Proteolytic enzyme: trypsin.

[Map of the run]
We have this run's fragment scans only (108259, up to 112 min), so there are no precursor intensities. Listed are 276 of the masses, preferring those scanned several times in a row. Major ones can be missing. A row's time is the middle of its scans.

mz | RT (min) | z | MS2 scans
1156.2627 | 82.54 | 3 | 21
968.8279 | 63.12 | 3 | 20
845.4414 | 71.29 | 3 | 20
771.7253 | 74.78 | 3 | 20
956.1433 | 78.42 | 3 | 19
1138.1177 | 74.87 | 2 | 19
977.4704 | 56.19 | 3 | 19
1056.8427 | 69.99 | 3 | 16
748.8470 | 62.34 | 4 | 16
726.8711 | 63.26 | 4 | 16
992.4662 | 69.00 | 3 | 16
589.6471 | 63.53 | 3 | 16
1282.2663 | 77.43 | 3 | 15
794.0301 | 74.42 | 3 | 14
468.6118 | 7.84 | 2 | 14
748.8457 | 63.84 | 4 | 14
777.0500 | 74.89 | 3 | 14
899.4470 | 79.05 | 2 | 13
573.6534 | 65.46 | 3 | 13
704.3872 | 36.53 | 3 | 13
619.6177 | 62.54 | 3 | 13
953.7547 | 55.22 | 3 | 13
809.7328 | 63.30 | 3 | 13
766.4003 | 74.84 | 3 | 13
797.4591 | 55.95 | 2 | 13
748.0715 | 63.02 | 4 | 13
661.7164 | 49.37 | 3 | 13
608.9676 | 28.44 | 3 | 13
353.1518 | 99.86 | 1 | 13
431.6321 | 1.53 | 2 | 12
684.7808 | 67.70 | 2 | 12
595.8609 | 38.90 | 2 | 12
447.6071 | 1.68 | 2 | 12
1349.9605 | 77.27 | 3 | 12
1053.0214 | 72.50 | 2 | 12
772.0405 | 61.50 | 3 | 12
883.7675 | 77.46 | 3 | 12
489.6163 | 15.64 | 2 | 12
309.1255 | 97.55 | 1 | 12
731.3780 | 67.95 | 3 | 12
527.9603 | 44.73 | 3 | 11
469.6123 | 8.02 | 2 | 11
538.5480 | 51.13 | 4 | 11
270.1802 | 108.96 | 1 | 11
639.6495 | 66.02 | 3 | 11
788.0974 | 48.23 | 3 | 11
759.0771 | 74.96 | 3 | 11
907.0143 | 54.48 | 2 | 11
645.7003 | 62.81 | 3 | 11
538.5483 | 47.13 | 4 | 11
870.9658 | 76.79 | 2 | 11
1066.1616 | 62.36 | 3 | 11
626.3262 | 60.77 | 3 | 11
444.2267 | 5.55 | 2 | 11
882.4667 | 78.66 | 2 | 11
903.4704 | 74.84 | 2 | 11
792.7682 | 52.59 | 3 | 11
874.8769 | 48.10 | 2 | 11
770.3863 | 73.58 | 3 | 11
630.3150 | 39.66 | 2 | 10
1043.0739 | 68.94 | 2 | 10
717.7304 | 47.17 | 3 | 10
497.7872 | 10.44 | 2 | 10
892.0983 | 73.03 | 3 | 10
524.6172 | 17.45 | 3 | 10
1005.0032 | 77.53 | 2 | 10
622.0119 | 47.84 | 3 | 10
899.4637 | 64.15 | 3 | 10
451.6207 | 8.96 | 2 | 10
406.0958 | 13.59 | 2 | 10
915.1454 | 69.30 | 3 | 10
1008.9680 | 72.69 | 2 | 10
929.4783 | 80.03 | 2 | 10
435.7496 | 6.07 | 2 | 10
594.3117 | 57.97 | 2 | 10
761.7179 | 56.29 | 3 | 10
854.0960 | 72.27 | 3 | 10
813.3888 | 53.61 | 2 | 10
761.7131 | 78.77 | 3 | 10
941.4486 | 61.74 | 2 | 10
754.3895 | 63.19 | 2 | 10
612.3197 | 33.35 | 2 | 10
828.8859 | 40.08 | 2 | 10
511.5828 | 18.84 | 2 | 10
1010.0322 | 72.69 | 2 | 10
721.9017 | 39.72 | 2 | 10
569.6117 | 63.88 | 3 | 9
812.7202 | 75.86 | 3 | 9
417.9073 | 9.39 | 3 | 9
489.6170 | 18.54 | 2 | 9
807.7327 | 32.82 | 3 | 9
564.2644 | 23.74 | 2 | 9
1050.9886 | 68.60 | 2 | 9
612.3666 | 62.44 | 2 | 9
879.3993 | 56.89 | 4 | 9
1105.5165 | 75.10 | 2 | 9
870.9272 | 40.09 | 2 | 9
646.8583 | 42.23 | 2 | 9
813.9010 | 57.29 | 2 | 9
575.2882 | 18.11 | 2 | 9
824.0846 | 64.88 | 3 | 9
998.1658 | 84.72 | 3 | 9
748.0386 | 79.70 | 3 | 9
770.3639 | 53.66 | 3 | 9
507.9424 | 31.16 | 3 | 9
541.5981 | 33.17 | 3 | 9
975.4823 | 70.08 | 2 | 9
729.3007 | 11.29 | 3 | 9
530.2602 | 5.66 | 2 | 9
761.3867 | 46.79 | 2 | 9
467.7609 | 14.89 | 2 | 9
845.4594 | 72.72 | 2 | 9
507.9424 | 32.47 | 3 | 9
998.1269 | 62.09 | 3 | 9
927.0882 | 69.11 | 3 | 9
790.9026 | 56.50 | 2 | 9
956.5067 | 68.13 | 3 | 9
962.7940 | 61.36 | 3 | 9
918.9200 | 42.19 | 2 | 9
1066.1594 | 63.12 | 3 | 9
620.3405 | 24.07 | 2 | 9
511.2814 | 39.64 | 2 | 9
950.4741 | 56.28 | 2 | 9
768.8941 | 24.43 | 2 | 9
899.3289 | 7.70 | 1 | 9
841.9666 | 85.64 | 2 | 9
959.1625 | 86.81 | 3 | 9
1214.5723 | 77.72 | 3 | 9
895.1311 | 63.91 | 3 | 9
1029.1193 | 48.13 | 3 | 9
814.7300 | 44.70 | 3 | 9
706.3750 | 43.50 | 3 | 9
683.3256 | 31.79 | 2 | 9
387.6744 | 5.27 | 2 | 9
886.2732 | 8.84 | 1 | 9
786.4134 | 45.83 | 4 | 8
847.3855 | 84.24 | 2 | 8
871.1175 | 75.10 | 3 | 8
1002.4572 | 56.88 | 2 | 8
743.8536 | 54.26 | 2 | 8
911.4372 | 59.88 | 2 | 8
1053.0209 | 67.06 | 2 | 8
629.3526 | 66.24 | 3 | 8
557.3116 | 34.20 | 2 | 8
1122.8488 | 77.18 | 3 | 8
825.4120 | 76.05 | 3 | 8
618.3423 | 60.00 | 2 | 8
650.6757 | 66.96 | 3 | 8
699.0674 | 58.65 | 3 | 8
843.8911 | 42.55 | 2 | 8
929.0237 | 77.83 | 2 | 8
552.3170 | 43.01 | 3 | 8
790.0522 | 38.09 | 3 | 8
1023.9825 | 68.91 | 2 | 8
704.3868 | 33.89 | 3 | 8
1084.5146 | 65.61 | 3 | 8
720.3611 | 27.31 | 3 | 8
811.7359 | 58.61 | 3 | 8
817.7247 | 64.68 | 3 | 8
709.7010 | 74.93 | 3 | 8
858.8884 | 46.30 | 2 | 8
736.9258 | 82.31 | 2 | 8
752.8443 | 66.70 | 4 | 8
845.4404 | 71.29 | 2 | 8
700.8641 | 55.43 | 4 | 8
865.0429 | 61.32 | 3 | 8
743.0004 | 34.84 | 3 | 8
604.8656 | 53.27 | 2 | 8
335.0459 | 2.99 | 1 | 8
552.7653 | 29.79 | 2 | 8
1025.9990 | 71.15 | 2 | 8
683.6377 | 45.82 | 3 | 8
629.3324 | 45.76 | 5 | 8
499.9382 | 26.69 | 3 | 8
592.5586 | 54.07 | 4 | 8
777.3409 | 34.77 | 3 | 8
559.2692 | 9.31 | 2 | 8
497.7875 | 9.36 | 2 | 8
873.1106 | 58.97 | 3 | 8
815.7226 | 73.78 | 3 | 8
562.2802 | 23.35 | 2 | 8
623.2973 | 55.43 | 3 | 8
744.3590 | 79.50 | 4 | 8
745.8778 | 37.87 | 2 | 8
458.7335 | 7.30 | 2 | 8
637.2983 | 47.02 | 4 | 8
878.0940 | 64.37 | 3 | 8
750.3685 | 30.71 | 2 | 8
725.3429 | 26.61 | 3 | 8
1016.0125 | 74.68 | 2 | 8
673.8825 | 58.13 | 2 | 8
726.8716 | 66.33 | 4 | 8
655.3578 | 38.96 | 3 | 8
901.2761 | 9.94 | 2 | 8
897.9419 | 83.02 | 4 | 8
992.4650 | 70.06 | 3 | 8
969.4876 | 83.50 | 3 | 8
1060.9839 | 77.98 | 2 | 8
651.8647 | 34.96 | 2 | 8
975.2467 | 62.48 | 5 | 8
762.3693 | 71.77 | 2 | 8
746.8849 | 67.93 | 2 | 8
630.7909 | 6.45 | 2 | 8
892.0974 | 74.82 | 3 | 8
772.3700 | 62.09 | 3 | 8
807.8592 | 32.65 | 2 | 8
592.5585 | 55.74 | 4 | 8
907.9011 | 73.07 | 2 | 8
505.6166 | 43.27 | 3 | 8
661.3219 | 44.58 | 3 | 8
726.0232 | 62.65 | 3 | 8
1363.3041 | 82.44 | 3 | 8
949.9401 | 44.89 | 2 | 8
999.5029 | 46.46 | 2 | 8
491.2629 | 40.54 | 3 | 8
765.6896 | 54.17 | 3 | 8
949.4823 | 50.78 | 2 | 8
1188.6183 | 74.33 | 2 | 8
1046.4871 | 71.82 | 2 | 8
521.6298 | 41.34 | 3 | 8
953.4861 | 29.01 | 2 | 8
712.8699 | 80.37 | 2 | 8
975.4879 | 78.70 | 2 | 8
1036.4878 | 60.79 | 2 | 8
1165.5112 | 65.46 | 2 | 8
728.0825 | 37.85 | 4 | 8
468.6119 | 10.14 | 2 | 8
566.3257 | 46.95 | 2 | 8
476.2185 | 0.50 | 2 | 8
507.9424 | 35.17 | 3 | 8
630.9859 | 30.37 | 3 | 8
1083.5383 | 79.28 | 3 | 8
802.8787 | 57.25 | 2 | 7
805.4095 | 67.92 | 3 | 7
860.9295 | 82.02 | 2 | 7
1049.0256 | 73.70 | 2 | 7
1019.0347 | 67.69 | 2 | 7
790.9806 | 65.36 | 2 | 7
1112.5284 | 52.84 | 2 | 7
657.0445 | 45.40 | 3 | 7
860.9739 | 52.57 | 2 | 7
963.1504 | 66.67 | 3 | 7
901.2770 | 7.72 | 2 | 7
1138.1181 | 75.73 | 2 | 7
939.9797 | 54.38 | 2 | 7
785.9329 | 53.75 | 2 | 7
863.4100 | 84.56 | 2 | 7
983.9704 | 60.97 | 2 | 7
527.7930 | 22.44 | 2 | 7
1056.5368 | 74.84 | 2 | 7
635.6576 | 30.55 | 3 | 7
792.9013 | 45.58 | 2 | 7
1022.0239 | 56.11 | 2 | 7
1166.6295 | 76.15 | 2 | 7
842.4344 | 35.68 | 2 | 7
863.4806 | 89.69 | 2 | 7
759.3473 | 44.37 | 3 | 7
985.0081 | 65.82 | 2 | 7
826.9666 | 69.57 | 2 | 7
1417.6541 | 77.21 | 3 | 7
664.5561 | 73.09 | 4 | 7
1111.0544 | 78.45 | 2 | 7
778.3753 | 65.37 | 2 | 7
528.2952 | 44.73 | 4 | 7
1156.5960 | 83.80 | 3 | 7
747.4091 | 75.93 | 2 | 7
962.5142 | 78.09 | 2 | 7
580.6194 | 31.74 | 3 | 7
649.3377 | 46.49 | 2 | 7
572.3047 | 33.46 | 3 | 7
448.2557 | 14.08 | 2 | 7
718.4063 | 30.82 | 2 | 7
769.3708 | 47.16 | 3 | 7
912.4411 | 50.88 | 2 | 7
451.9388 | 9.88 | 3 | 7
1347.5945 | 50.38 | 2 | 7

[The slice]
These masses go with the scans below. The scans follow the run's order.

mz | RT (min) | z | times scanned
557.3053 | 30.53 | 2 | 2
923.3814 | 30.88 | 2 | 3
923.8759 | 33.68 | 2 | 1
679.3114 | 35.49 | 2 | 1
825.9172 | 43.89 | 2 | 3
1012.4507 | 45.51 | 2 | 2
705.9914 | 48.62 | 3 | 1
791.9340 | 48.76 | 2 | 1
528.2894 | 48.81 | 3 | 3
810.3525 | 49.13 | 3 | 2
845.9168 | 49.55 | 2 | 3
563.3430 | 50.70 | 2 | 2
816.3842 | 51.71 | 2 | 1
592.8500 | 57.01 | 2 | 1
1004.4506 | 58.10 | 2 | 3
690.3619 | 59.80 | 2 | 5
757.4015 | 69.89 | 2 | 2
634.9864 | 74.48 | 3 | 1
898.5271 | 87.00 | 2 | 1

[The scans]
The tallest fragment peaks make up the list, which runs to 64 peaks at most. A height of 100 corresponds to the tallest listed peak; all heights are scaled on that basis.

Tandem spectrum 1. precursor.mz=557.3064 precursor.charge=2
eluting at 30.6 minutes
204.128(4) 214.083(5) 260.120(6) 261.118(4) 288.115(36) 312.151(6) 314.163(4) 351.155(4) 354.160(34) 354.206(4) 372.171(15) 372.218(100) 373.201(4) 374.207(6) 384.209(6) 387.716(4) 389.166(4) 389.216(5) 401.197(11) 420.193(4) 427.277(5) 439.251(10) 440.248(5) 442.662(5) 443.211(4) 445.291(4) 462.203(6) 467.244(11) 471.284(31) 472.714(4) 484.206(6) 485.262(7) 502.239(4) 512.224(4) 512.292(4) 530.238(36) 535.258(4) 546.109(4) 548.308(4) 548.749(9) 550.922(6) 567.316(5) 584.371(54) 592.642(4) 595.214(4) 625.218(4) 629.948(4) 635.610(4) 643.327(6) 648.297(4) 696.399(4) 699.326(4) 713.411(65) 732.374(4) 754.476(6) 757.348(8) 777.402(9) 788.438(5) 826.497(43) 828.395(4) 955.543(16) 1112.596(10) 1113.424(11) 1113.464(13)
Matched peaks: y2+ +GK = 204.128 | y4+ +PA = 372.218 | y5+ +V = 471.284 | y6+ +I = 584.371 | y7+ +E = 713.411 | y8+ +L = 826.497 | y9+ +E = 955.543 | b3+ +SAE = 288.115 | b4+ +L = 401.197 | b5+ +E = 530.238 | b6+ +I = 643.327 | b5-H2O+ = 512.224 | a3+ = 260.120 | a4+ = 373.201 | parent-H2O++ = 548.308 | internal-ELE-H2O = 354.160 | internal-ELE = 372.171 | internal-EIVP = 439.251 | internal-AELE = 443.211
Ranked matches: {"SAELEIVPAGK": "confident, 99%"}

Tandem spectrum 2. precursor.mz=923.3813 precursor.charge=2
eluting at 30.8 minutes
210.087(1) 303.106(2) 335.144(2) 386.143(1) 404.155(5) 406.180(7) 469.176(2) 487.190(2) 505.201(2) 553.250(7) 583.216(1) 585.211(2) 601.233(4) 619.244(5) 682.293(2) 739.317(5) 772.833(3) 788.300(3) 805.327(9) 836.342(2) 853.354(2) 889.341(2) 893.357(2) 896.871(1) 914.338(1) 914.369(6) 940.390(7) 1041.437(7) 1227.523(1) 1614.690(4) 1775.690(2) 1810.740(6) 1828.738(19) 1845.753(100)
Matched peaks: y2+ +C(+57.02)R = 335.144 | y3+ +A = 406.180 | y4+ +F = 553.250 | y5+ +E = 682.293 | y6+ +G = 739.317 | y7+ +N = 853.354 | y8+ +S = 940.390 | y9+ +T = 1041.437 | y10+ +W = 1227.523 | y14+ = 1614.690 | b3+ +AC(+57.02)A = 303.106 | b4+ +T = 404.155 | b5+ +T = 505.201 | b6+ +N = 619.244 | b7+ +W = 805.327 | y7-NH3+ = 836.342 | b4-H2O+ = 386.143 | b5-H2O+ = 487.190 | b6-H2O+ = 601.233 | b7-NH3+ = 788.300 | b8-NH3+ = 889.341 | parent-H2O++ = 914.369 | parent+ = 1845.753
Ranked matches: {"AC(+57.02)ATTNWTSNGEFAC(+57.02)R": "confident, 99%"}

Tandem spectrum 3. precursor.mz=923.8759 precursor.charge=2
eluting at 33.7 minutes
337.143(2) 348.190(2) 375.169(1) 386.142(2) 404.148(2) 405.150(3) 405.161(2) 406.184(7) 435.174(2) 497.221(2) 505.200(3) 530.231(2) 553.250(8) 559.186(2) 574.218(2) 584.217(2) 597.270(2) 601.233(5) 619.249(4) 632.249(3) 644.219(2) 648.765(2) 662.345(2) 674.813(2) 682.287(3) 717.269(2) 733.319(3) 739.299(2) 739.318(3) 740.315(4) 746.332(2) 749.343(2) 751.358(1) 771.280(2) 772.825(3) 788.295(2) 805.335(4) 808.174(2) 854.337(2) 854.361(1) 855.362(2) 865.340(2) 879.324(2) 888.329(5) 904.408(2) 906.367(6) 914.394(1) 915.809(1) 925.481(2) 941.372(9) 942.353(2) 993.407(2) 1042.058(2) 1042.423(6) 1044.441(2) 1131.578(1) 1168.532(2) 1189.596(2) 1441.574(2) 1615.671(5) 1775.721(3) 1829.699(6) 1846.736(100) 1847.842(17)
Relative to scan 2, the neutral mass is about 0.99 Da heavier. Shared peaks include that scan's b5+, b6+, b7+, y3+, y4+, y5+ and y6+. Shifted by that mass: scan 2's y7+ to 854.337, y8+ to 941.372, y9+ to 1042.423, y14+ to 1615.671.
Matched peaks: y3+ +AC(+57.02)R = 406.184 | y4+ +F = 553.250 | y5+ +E = 682.287 | y6+ +G = 739.318 | y7+ +N(+0.98) = 854.337 | y8+ +S = 941.372 | y9+ +T = 1042.423 | y13++ = 772.825 | y14+ +A = 1615.671 | y15+ +C(+57.02) = 1775.721 | b5+ = 505.200 | b6+ +N = 619.249 | b7+ +W = 805.335 | b8+ +T = 906.367 | b9+ +S = 993.407 | b13+ = 1441.574 | b4-H2O+ = 386.142 | b6-H2O+ = 601.233 | b7-NH3+ = 788.295 | parent+ = 1846.736
Ranked matches: {"AC(+57.02)ATTNWTSN(+0.98)GEFAC(+57.02)R": "confident, 99%"}

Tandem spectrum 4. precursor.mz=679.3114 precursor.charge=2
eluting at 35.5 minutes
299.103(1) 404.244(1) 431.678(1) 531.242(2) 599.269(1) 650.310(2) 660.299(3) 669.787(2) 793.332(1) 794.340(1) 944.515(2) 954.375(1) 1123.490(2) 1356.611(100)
Matched peaks: y4+ = 404.244 | b4+ = 531.242 | b6+ +FD = 793.332 | b9+ +C(+57.02)VA = 1123.490 | b5-H2O+ = 660.299 | parent+ = 1356.611 | b6+ isotope = 794.340
Ranked matches: {"RMGWFDC(+57.02)VASK as its M+1 isotope": "fairly confident, 90%"}

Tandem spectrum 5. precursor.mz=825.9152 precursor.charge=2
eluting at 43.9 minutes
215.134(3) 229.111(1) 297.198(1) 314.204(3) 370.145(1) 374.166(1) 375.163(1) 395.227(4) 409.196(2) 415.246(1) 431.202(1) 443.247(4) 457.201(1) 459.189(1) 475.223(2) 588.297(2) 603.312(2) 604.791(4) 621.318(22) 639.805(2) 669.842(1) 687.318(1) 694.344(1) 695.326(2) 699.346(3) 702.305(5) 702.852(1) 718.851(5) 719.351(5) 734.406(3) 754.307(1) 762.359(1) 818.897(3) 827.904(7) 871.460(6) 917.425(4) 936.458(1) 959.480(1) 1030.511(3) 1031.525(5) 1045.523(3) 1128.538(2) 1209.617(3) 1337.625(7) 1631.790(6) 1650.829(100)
Matched peaks: y3+ +FTK = 395.227 | y5+ +PE = 621.318 | y6+ +I = 734.406 | y7+ +H = 871.460 | y9+ +SS = 1045.523 | y10++ +Y = 604.791 | y11+ +E = 1337.625 | y12++ +V = 718.851 | b2+ +TI = 215.134 | b3+ +V = 314.204 | b4+ +E = 443.247 | b8+ = 917.425 | b9+ +I = 1030.511 | y5-H2O+ = 603.312 | b5-H2O+ = 588.297 | b7-H2O+ = 762.359 | parent+ = 1650.829 | internal-PEF = 374.166 | y12++ isotope = 719.351
Ranked matches: {"TIVEYSSHIPEFTK": "confident, 99%"}

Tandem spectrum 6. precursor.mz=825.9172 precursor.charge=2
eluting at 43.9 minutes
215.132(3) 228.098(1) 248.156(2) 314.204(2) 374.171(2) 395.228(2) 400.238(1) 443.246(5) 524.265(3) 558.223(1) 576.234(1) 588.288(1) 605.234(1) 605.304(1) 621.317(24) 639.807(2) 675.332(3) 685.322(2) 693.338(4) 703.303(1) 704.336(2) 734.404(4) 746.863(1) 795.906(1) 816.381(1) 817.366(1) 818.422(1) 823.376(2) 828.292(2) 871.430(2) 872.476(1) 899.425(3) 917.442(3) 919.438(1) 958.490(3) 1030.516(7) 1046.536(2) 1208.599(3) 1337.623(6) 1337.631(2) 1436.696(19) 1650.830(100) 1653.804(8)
Same precursor as scan 5 and at about the same time. Shared peaks include that scan's b3+, b4+, b8+, b9+, y3+, y5+, y6+ and y11+.
Matched peaks: y2+ +TK = 248.156 | y3+ +F = 395.228 | y4+ +E = 524.265 | y5+ +P = 621.317 | y6+ +I = 734.404 | y8+ +SH = 958.490 | y10+ +YS = 1208.599 | y11+ +E = 1337.631 | y12+ +V = 1436.696 | b3+ +TIV = 314.204 | b4+ +E = 443.246 | b6+ +YS = 693.338 | b8+ +SH = 917.442 | b9+ +I = 1030.516 | b5-H2O+ = 588.288 | b6-H2O+ = 675.332 | b8-H2O+ = 899.425 | parent+ = 1650.830
Ranked matches: {"TIVEYSSHIPEFTK": "confident, 99%"}

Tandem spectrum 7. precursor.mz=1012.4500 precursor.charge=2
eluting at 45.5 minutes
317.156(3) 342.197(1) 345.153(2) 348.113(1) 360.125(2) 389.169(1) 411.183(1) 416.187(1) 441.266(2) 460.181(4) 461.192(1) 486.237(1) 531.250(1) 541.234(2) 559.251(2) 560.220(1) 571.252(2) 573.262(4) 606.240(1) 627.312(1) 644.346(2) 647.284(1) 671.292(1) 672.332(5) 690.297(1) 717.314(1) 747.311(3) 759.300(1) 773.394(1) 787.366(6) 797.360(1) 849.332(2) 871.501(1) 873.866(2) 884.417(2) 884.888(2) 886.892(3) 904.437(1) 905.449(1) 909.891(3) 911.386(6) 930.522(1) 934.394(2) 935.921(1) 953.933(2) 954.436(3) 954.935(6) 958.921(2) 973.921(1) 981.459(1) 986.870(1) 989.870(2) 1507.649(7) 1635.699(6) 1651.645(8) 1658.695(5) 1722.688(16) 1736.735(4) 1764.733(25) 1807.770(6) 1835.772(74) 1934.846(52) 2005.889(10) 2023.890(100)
Matched peaks: y6+ = 647.284 | y8+ +RT = 904.437 | b3+ +IAC(+57.02) = 345.153 | b4+ +D = 460.181 | b5+ +L = 573.262 | b6+ +V = 672.332 | b7+ +D = 787.366 | b14+ = 1635.699 | b15+ +E = 1764.733 | b16+ +A = 1835.772 | b17+ +V = 1934.846 | y13-H2O++ = 717.314 | y16-H2O++ = 911.386 | b15-H2O++ = 873.866 | b16-NH3++ = 909.891 | b17-H2O++ = 958.921 | a15+ = 1736.735 | a16+ = 1807.770 | parent+ = 2023.890
Ranked matches: {"IAC(+57.02)DLVDEGM(+15.99)RTEEEAVA": "confident, 99%"}

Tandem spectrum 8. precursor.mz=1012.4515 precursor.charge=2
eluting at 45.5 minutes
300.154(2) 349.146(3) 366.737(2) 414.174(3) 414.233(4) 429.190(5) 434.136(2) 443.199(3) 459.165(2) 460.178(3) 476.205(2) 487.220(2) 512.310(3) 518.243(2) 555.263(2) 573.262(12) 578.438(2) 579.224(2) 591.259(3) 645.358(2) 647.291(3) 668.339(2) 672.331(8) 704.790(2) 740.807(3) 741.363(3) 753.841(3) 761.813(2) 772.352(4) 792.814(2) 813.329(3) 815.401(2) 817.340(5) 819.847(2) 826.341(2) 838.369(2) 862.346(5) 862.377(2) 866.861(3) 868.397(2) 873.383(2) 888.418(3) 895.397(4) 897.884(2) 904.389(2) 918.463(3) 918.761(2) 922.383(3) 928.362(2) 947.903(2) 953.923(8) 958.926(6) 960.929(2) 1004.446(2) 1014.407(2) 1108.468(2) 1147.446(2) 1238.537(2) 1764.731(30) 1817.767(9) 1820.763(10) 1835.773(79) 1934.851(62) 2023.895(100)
The same precursor as scan 7 and at about the same time. Shared peaks include scan 7's b4+, b5+, b6+, b15+, b16+, b17+ and y6+.
Matched peaks: y5+ = 518.243 | y6+ +E = 647.291 | b4+ = 460.178 | b5+ +L = 573.262 | b6+ +V = 672.331 | b13++ = 753.841 | b15+ +EE = 1764.731 | b16+ +A = 1835.773 | b17+ +V = 1934.851 | b5-H2O+ = 555.263 | b16-H2O+ = 1817.767 | b17-H2O++ = 958.926 | parent+ = 2023.895 | internal-EAV = 300.154
Ranked matches: {"IAC(+57.02)DLVDEGM(+15.99)RTEEEAVA": "tentative, 60%"}

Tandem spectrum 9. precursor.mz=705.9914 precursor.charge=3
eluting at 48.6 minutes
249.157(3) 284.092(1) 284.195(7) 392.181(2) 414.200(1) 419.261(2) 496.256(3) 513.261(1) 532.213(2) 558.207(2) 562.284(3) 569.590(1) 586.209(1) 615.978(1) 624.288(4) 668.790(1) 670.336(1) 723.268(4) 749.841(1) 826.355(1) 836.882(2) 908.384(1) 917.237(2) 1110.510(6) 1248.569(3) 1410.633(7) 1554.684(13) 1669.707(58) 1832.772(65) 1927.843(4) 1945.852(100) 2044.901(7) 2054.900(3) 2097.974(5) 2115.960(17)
Matched peaks: y4+ = 496.256 | y10+ = 1110.510 | y11++ +H = 624.288 | y12+ +Y = 1410.633 | y14+ +GS = 1554.684 | y15+ +D = 1669.707 | y16+ +Y = 1832.772 | y17+ +L = 1945.852 | y18+ +V = 2044.901 | b3+ +AVL = 284.195 | b5+ +YD = 562.284 | y15-H2O++ = 826.355 | y16-NH3++ = 908.384 | y17-H2O+ = 1927.843 | parent+ = 2115.960 | internal-LYD = 392.181
Ranked matches: {"AVLYDGSYHPVDSSEMAFK": "confident, 99%"}

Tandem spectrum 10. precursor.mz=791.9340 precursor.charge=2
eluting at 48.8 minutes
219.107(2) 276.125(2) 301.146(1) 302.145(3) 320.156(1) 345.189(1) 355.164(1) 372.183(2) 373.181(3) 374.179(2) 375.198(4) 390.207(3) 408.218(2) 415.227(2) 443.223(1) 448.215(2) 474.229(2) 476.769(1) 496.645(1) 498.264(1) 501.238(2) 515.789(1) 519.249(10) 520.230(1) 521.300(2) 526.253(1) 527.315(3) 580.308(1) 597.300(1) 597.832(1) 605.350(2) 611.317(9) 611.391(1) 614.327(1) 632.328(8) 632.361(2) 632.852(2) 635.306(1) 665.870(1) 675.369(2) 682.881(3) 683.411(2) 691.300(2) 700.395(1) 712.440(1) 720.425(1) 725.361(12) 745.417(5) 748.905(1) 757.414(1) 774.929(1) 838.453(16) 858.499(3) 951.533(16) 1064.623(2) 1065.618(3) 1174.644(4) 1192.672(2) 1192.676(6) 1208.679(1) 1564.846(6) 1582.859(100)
Matched peaks: y3+ +EAR = 375.198 | y5+ +HV = 611.317 | y6+ +N = 725.361 | y7+ +I = 838.453 | y8+ +I = 951.533 | y9+ +I = 1064.623 | y10+ +Q = 1192.676 | y11++ +A = 632.361 | y12++ +T = 682.881 | b2+ +AF = 219.107 | b3+ +T = 320.156 | b5+ +AQ = 519.249 | b6+ +I = 632.328 | b7+ +I = 745.417 | b8+ +I = 858.499 | b11+ +NHV = 1208.679 | y10-H2O+ = 1174.644 | b3-H2O+ = 302.145 | b4-H2O+ = 373.181 | b5-H2O+ = 501.238 | b6-H2O+ = 614.327 | parent+ = 1582.859 | internal-TAQ = 301.146 | internal-FTAQ = 448.215
Ranked matches: {"AFTAQIIINHVEAR": "confident, 99%"}

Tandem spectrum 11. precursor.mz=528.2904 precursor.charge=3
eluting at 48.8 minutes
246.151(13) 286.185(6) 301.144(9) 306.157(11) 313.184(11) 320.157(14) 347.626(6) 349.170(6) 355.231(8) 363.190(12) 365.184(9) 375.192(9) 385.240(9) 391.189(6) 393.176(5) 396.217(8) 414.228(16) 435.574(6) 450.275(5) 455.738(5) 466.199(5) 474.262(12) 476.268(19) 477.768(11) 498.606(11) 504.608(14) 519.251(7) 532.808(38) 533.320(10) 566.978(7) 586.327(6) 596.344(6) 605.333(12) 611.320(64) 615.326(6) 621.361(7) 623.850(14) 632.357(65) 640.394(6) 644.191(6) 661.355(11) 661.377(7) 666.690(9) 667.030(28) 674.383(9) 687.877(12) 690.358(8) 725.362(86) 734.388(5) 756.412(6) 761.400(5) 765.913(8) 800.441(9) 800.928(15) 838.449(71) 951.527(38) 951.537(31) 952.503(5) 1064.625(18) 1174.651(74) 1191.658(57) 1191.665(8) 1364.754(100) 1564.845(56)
Same neutral mass as scan 10, in a different charge state and at about the same time. Recurring here: scan 10's b3+, b5+, y3+, y5+, y6+, y7+, y8+ and y11++.
Matched peaks: y2+ +AR = 246.151 | y3+ +E = 375.192 | y4+ +V = 474.262 | y5+ +H = 611.320 | y6+ +N = 725.362 | y7+ +I = 838.449 | y8+ +I = 951.537 | y8++ = 476.268 | y9++ +I = 532.808 | y11++ +AQ = 632.357 | y12+ +T = 1364.754 | y13++ +F = 756.412 | y13+++ = 504.608 | b3+ +AFT = 320.157 | b4+ +A = 391.189 | b5+ +Q = 519.251 | y10-H2O+ = 1174.651 | y11-NH3++ = 623.850 | internal-AQI = 313.184 | internal-QII = 355.231 | internal-TAQI = 414.228
Ranked matches: {"AFTAQIIINHVEAR": "confident, 99%"}

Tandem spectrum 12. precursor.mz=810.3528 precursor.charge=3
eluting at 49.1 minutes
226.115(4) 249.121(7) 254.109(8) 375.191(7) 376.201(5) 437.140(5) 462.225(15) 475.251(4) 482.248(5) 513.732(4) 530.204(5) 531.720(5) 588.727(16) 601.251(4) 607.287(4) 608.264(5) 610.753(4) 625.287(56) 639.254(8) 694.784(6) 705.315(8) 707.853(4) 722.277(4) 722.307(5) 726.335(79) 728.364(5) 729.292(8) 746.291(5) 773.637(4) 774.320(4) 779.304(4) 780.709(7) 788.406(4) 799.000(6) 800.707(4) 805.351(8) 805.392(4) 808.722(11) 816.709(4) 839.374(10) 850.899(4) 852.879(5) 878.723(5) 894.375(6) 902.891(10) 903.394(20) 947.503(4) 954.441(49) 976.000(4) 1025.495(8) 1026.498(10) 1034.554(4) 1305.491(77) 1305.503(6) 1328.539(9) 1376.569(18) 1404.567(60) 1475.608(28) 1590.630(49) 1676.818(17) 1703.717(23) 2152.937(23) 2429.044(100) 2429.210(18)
Matched peaks: y3+ +NNK = 375.191 | y4+ +S = 462.225 | y5+ +Y = 625.287 | y6+ +T = 726.335 | y8+ +DI = 954.441 | y9+ +A = 1025.495 | y19+ = 2152.937 | b10++ = 588.727 | b11+ +E = 1305.503 | b12+ +V = 1404.567 | b13+ +A = 1475.608 | b14+ +D = 1590.630 | b15+ +I = 1703.717 | b16++ +T = 902.891 | y5-H2O+ = 607.287 | y5-NH3+ = 608.264 | b13-H2O++ = 729.292 | a2+ = 249.121 | a12+ = 1376.569 | parent+ = 2429.044 | b16++ isotope = 903.394
Ranked matches: {"FEC(+57.02)ATDHLSDEVADITYSNNK": "confident, 99%"}

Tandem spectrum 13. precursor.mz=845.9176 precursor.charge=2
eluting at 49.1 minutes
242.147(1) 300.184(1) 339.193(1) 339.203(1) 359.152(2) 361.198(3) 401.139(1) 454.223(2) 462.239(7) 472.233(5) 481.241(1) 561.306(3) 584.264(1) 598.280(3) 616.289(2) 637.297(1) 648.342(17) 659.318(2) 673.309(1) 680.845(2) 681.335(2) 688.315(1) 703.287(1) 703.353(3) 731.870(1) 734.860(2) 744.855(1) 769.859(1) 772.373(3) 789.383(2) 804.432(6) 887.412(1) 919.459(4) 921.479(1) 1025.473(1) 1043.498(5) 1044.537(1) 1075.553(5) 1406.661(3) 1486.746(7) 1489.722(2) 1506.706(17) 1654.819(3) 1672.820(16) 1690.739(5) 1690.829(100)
Matched peaks: y2+ +RW = 361.198 | y3+ +T = 462.239 | y4+ +V = 561.306 | y5+ +S = 648.342 | y7+ +GV = 804.432 | y8+ +D = 919.459 | y10+ +GV = 1075.553 | y15+ = 1506.706 | y16++ +A = 789.383 | b5+ = 472.233 | b7+ +GS = 616.289 | b8+ +G = 673.309 | b9+ +V = 772.373 | b10+ +D = 887.412 | b12+ +GV = 1043.498 | b16+ = 1486.746 | y13-NH3++ = 659.318 | y15-H2O++ = 744.855 | b4-H2O+ = 339.203 | b5-H2O+ = 454.223 | b7-H2O+ = 598.280 | b12-H2O+ = 1025.473 | b16-H2O++ = 734.860 | parent+ = 1690.829 | internal-ATAD = 359.152
Ranked matches: {"IATADGSGVDGVSVTRW": "confident, 99%"}

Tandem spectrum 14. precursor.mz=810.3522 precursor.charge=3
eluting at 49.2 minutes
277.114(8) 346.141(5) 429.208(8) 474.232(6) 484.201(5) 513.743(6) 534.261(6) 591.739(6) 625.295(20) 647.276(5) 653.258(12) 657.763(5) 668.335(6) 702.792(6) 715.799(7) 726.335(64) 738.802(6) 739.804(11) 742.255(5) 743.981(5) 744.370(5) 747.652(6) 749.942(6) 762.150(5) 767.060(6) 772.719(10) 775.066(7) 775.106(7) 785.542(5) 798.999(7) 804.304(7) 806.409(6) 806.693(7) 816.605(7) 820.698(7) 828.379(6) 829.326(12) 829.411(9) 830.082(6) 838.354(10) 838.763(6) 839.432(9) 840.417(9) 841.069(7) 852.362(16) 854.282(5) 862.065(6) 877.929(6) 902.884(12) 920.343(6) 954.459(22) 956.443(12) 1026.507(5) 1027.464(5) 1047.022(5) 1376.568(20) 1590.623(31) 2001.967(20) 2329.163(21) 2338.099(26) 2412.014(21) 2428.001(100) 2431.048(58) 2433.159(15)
Same precursor as scan 12 and at about the same time. Recurring here: scan 12's b14+, b16++, y5+, y6+ and y8+.
Matched peaks: y5+ = 625.295 | y6+ +T = 726.335 | y7+ +I = 839.432 | y8+ +D = 954.459 | b2+ +FE = 277.114 | b11++ = 653.258 | b12++ +V = 702.792 | b14+ +AD = 1590.623 | b15++ +I = 852.362 | b16++ +T = 902.884
Ranked matches: {"FEC(+57.02)ATDHLSDEVADITYSNNK": "fairly confident, 90%"}

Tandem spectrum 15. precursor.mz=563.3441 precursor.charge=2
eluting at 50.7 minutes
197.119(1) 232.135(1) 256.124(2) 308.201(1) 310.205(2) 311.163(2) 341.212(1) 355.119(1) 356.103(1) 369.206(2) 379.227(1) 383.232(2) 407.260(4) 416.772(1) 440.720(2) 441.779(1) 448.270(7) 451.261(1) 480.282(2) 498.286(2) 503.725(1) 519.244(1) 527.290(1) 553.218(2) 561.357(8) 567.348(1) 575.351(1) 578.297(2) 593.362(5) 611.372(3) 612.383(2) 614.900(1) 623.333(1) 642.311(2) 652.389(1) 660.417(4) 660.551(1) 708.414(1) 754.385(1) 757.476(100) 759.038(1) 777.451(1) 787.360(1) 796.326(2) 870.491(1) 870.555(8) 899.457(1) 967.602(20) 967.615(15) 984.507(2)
Matched peaks: y4+ = 448.270 | y5+ +I = 561.357 | y6+ +V = 660.417 | y7+ +P = 757.476 | y8+ +L = 870.555 | y9+ +P = 967.615 | b3+ +SAP = 256.124 | b4+ +L = 369.206 | a4+ = 341.212 | internal-APLP = 379.227 | internal-PLPV = 407.260 | internal-PVIST = 498.286 | internal-PVISTL = 611.372
Ranked matches: {"SAPLPVISTLK": "confident, 99%"}

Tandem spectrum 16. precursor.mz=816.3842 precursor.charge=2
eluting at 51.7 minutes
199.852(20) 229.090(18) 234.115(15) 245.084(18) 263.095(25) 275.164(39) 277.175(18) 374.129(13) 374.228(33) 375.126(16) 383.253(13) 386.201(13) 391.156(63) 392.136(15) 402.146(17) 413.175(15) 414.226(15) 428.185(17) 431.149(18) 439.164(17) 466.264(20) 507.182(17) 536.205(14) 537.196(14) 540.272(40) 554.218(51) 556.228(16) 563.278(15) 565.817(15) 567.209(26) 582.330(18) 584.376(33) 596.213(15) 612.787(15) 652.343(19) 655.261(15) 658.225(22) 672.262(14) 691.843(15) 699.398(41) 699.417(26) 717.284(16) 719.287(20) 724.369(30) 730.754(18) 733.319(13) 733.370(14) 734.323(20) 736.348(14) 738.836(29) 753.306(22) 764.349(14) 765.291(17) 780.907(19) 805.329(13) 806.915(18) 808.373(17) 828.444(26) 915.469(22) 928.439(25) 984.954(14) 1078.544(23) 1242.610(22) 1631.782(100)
Matched peaks: y6+ = 584.376 | y7+ +D = 699.398 | y8+ +E = 828.444 | y9+ +S = 915.469 | y10+ +Y = 1078.544 | b3+ +NFE = 391.156 | b4+ +Y = 554.218 | b5+ +Y = 717.284 | y11-NH3++ = 612.787 | b3-NH3+ = 374.129 | b4-H2O+ = 536.205 | b4-NH3+ = 537.196
Ranked matches: {"NFEYYSEDPLVAGK": "fairly confident, 90%"}

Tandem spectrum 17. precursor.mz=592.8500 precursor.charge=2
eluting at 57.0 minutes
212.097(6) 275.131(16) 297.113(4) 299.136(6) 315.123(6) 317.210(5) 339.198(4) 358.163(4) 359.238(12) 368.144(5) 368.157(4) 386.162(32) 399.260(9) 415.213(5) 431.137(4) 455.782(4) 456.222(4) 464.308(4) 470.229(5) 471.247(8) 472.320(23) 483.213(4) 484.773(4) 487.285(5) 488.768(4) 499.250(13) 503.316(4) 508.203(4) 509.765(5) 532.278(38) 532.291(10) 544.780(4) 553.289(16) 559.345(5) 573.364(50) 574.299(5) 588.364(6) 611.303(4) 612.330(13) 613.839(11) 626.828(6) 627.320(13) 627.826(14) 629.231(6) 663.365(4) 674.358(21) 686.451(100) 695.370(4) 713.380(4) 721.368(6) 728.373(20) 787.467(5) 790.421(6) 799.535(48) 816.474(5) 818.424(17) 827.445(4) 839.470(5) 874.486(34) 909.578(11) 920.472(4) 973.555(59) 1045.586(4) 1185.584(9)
Matched peaks: y3+ +ALR = 359.238 | y4+ +L = 472.320 | y5+ +T = 573.364 | y6+ +I = 686.451 | y7+ +I = 799.535 | b4+ = 386.162 | b5+ +I = 499.250 | b6+ +I = 612.330 | b7+ +T = 713.380 | y8-H2O+ = 909.578 | y8-NH3++ = 455.782 | b4-H2O+ = 368.157 | b7-H2O+ = 695.370 | internal-ITLA = 399.260
Ranked matches: {"ADAQIITLALR": "confident, 99%"}

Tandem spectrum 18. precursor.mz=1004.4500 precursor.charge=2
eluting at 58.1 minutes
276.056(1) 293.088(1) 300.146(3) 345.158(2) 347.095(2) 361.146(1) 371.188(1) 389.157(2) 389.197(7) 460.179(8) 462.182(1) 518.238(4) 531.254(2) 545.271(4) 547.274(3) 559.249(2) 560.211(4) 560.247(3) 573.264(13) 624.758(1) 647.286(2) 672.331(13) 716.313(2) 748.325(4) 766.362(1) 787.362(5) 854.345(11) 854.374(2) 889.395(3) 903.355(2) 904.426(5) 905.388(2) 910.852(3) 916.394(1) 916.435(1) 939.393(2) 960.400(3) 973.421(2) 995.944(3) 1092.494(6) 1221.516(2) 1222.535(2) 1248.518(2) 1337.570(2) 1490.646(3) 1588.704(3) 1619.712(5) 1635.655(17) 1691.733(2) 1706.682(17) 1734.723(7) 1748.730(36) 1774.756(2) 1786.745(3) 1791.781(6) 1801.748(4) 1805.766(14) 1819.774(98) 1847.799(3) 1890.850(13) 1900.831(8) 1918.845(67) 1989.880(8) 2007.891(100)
Compared with scan 7, this peptide measures about 16.00 Da lighter. Recurring here: scan 7's b3+, b4+, b5+, b6+, b7+, y6+ and y8+. Shifted by that mass: scan 7's b14+ to 1619.712, b15+ to 1748.730, b16+ to 1819.774, b17+ to 1918.845.
Matched peaks: y4+ = 389.197 | y5+ +E = 518.238 | y6+ +E = 647.286 | y7+ +T = 748.325 | y8+ +R = 904.426 | y10+ +GM = 1092.494 | y11+ +E = 1221.516 | b3+ +IAC(+57.02) = 345.158 | b4+ +D = 460.179 | b5+ +L = 573.264 | b6+ +V = 672.331 | b7+ +D = 787.362 | b8+ +E = 916.394 | b9+ +G = 973.421 | b13+ = 1490.646 | b14+ +E = 1619.712 | b15+ +E = 1748.730 | b16+ +A = 1819.774 | b17+ +V = 1918.845 | y4-H2O+ = 371.188 | y14-NH3++ = 766.362 | y16-H2O+ = 1805.766 | y17-NH3++ = 939.393 | b16-H2O+ = 1801.748 | b17-H2O+ = 1900.831 | a5+ = 545.271 | a16+ = 1791.781 | a17+ = 1890.850 | parent-NH3++ = 995.944 | parent+ = 2007.891
Ranked matches: {"IAC(+57.02)DLVDEGMRTEEEAVA": "confident, 99%"}

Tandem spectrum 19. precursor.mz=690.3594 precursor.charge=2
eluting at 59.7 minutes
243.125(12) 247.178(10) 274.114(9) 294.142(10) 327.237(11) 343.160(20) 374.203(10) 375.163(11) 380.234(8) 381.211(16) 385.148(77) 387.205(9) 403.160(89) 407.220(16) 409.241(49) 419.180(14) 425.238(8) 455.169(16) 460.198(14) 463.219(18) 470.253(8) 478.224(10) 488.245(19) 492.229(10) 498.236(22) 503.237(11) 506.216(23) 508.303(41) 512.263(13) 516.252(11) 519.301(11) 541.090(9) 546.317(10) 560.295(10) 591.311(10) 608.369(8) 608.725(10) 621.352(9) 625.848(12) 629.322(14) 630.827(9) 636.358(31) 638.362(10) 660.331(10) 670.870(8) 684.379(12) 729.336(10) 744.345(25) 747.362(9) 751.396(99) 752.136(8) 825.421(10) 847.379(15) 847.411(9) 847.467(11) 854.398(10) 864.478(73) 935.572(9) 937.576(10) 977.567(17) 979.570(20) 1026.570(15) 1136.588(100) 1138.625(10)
Matched peaks: y3+ +YVK = 409.241 | y4+ +V = 508.303 | y5+ +Q = 636.358 | y6+ +D = 751.396 | y7+ +L = 864.478 | y8+ +L = 977.567 | y10++ +IC(+57.02) = 625.848 | b3+ +EIC(+57.02) = 403.160 | b4+ +L = 516.252 | b5+ +L = 629.322 | b6+ +D = 744.345 | y7-NH3+ = 847.467 | y9-H2O++ = 560.295 | b3-H2O+ = 385.148 | b4-H2O+ = 498.236 | b7-H2O+ = 854.398 | a3+ = 375.163 | internal-DQV = 343.160 | internal-IC(+57.02)L = 387.205
Ranked matches: {"EIC(+57.02)LLDQVYVK": "confident, 99%"}

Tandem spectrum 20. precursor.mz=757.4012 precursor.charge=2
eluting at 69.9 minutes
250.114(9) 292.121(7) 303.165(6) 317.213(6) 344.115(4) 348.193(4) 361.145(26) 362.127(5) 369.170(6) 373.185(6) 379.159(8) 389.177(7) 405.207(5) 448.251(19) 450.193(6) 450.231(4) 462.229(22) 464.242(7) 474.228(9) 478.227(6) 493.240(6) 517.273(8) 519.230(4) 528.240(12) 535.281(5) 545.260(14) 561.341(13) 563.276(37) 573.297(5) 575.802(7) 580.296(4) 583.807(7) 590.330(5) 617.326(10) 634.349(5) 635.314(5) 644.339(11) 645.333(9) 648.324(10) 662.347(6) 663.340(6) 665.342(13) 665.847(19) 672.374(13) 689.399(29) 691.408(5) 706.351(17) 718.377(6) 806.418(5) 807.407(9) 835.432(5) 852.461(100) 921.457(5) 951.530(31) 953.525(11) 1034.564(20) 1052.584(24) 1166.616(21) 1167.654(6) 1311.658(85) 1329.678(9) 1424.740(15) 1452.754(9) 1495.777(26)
Matched peaks: y3+ +AVK = 317.213 | y4+ +M = 448.251 | y5+ +L = 561.341 | y6+ +Q = 689.399 | y7+ +Y = 852.461 | y8+ +V = 951.530 | y9+ +T = 1052.584 | y10+ +N = 1166.616 | y10++ = 583.807 | y11+ +Y = 1329.678 | y11++ = 665.342 | b3+ +AIY = 348.193 | b4+ +N = 462.229 | b5+ +T = 563.276 | b6+ +V = 662.347 | y6-NH3+ = 672.374 | y7-NH3+ = 835.432 | y9-H2O+ = 1034.564 | y11-H2O+ = 1311.658 | y12-H2O+ = 1424.740 | b5-H2O+ = 545.260 | b6-H2O+ = 644.339 | b6-NH3+ = 645.333 | b7-H2O+ = 807.407 | a5+ = 535.281 | a6+ = 634.349 | internal-YNT-H2O = 361.145 | internal-QLM = 373.185 | internal-YNT = 379.159 | internal-YNTV = 478.227 | y11++ isotope = 665.847
Ranked matches: {"AIYNTVYQLMAVK": "confident, 99%"}

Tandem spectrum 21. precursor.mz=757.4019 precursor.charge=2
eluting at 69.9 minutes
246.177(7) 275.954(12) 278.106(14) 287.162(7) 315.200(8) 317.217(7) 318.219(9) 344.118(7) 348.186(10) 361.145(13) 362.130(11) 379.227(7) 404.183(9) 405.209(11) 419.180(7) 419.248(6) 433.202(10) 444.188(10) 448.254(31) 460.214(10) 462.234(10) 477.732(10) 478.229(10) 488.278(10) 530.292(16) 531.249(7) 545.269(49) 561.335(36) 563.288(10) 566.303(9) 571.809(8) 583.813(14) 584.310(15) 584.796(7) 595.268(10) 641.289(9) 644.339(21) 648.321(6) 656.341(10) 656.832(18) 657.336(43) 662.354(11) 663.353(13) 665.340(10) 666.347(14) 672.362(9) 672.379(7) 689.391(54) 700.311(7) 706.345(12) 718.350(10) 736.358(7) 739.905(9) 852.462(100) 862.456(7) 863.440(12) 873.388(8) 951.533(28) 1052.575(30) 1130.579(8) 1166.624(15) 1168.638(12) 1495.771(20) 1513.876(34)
The same precursor as scan 20 and at about the same time. Recurring here: that scan's y5+, y6+, y7+, y8+, y9+, y10+, y10++ and y11++.
Matched peaks: y2+ +VK = 246.177 | y3+ +A = 317.217 | y4+ +M = 448.254 | y5+ +L = 561.335 | y6+ +Q = 689.391 | y7+ +Y = 852.462 | y8+ +V = 951.533 | y9+ +T = 1052.575 | y10+ +N = 1166.624 | y10++ = 583.813 | y11++ +Y = 665.340 | b3+ +AIY = 348.186 | b4+ +N = 462.234 | b5+ +T = 563.288 | b6+ +V = 662.354 | y6-NH3+ = 672.379 | y11-H2O++ = 656.341 | y11-NH3++ = 656.832 | b5-H2O+ = 545.269 | b6-H2O+ = 644.339 | internal-YQL = 405.209 | internal-YNTV = 478.229 | y10++ isotope = 584.310
Ranked matches: {"AIYNTVYQLMAVK": "confident, 99%"}

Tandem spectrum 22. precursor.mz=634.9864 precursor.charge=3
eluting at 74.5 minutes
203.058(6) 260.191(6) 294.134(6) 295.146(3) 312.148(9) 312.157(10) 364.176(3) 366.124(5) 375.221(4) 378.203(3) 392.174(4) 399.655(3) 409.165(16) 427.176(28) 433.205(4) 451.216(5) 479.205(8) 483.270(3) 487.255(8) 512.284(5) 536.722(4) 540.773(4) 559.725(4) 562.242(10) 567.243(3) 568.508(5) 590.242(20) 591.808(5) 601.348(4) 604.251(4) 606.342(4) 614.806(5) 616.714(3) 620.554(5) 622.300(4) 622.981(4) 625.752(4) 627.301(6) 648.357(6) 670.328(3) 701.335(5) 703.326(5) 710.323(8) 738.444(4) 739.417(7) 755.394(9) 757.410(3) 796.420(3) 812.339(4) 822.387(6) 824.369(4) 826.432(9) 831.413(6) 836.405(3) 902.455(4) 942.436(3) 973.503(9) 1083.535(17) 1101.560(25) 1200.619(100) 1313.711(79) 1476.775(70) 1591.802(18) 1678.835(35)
Matched peaks: y2+ +LK = 260.191 | y3+ +D = 375.221 | y4+ +H = 512.284 | y5+ +D = 627.301 | y6+ +K = 755.394 | y6++ = 378.203 | y7+ +A = 826.432 | y8+ +F = 973.503 | y8++ = 487.255 | y9+ +Q = 1101.560 | y10+ +V = 1200.619 | y11+ +L = 1313.711 | y12+ +Y = 1476.775 | y13+ +D = 1591.802 | y14+ +S = 1678.835 | b3+ +(-17.03)-QIS = 312.157 | b4+ +D = 427.176 | b5+ +Y = 590.242 | b6+ +L = 703.326 | b14++ = 822.387 | y9-H2O+ = 1083.535 | y10-H2O++ = 591.808 | y11-H2O++ = 648.357 | y14-NH3++ = 831.413 | b4-H2O+ = 409.165 | internal-SDY = 366.124
Ranked matches: {"(-17.03)-QISDYLVQFAKDHDLK": "confident, 99%"}

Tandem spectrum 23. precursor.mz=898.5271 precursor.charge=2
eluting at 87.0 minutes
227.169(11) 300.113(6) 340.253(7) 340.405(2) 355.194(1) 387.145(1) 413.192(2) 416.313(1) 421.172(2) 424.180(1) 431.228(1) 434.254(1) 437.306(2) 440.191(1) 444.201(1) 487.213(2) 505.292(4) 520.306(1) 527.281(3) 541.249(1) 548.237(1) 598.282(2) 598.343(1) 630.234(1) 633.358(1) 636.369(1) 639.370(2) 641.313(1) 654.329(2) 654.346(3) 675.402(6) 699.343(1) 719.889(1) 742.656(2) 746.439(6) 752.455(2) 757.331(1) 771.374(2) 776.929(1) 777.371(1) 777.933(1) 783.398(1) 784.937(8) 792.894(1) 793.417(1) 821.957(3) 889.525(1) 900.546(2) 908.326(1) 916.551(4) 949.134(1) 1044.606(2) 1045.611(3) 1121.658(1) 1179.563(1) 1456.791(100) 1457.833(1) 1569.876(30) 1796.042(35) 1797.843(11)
Matched peaks: y4+ = 434.254 | y5+ +A = 505.292 | y7+ +GL = 675.402 | y8+ +A = 746.439 | y10+ +GI = 916.551 | y11+ +Q = 1044.606 | y15+ = 1456.791 | y16+ +I = 1569.876 | b3+ +III = 340.253 | b4+ +P = 437.306 | b6+ +SD = 639.370 | b7+ +I = 752.455 | b11+ = 1121.658 | y15-H2O++ = 719.889 | y16-NH3++ = 776.929 | parent-H2O++ = 889.525 | parent+ = 1796.042 | internal-PSDIQG = 598.282
Ranked matches: {"IIIPSDIQGIAGLASSLK": "confident, 99%"}

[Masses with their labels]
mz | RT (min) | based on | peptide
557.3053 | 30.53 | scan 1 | SAELEIVPAGK
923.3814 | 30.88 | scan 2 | AC(+57.02)ATTNWTSNGEFAC(+57.02)R
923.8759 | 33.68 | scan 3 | AC(+57.02)ATTNWTSN(+0.98)GEFAC(+57.02)R
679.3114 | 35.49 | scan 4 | RMGWFDC(+57.02)VASK as its M+1 isotope
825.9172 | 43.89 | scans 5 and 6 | TIVEYSSHIPEFTK
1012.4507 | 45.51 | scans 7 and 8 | IAC(+57.02)DLVDEGM(+15.99)RTEEEAVA
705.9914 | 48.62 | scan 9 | AVLYDGSYHPVDSSEMAFK
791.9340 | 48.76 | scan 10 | AFTAQIIINHVEAR
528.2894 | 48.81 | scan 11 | AFTAQIIINHVEAR
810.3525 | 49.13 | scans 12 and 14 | FEC(+57.02)ATDHLSDEVADITYSNNK
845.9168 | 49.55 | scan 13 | IATADGSGVDGVSVTRW
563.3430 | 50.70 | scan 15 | SAPLPVISTLK
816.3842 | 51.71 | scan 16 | NFEYYSEDPLVAGK
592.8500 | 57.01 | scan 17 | ADAQIITLALR
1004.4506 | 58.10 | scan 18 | IAC(+57.02)DLVDEGMRTEEEAVA
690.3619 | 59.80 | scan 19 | EIC(+57.02)LLDQVYVK
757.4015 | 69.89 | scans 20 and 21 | AIYNTVYQLMAVK
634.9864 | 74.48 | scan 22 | (-17.03)-QISDYLVQFAKDHDLK
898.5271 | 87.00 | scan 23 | IIIPSDIQGIAGLASSLK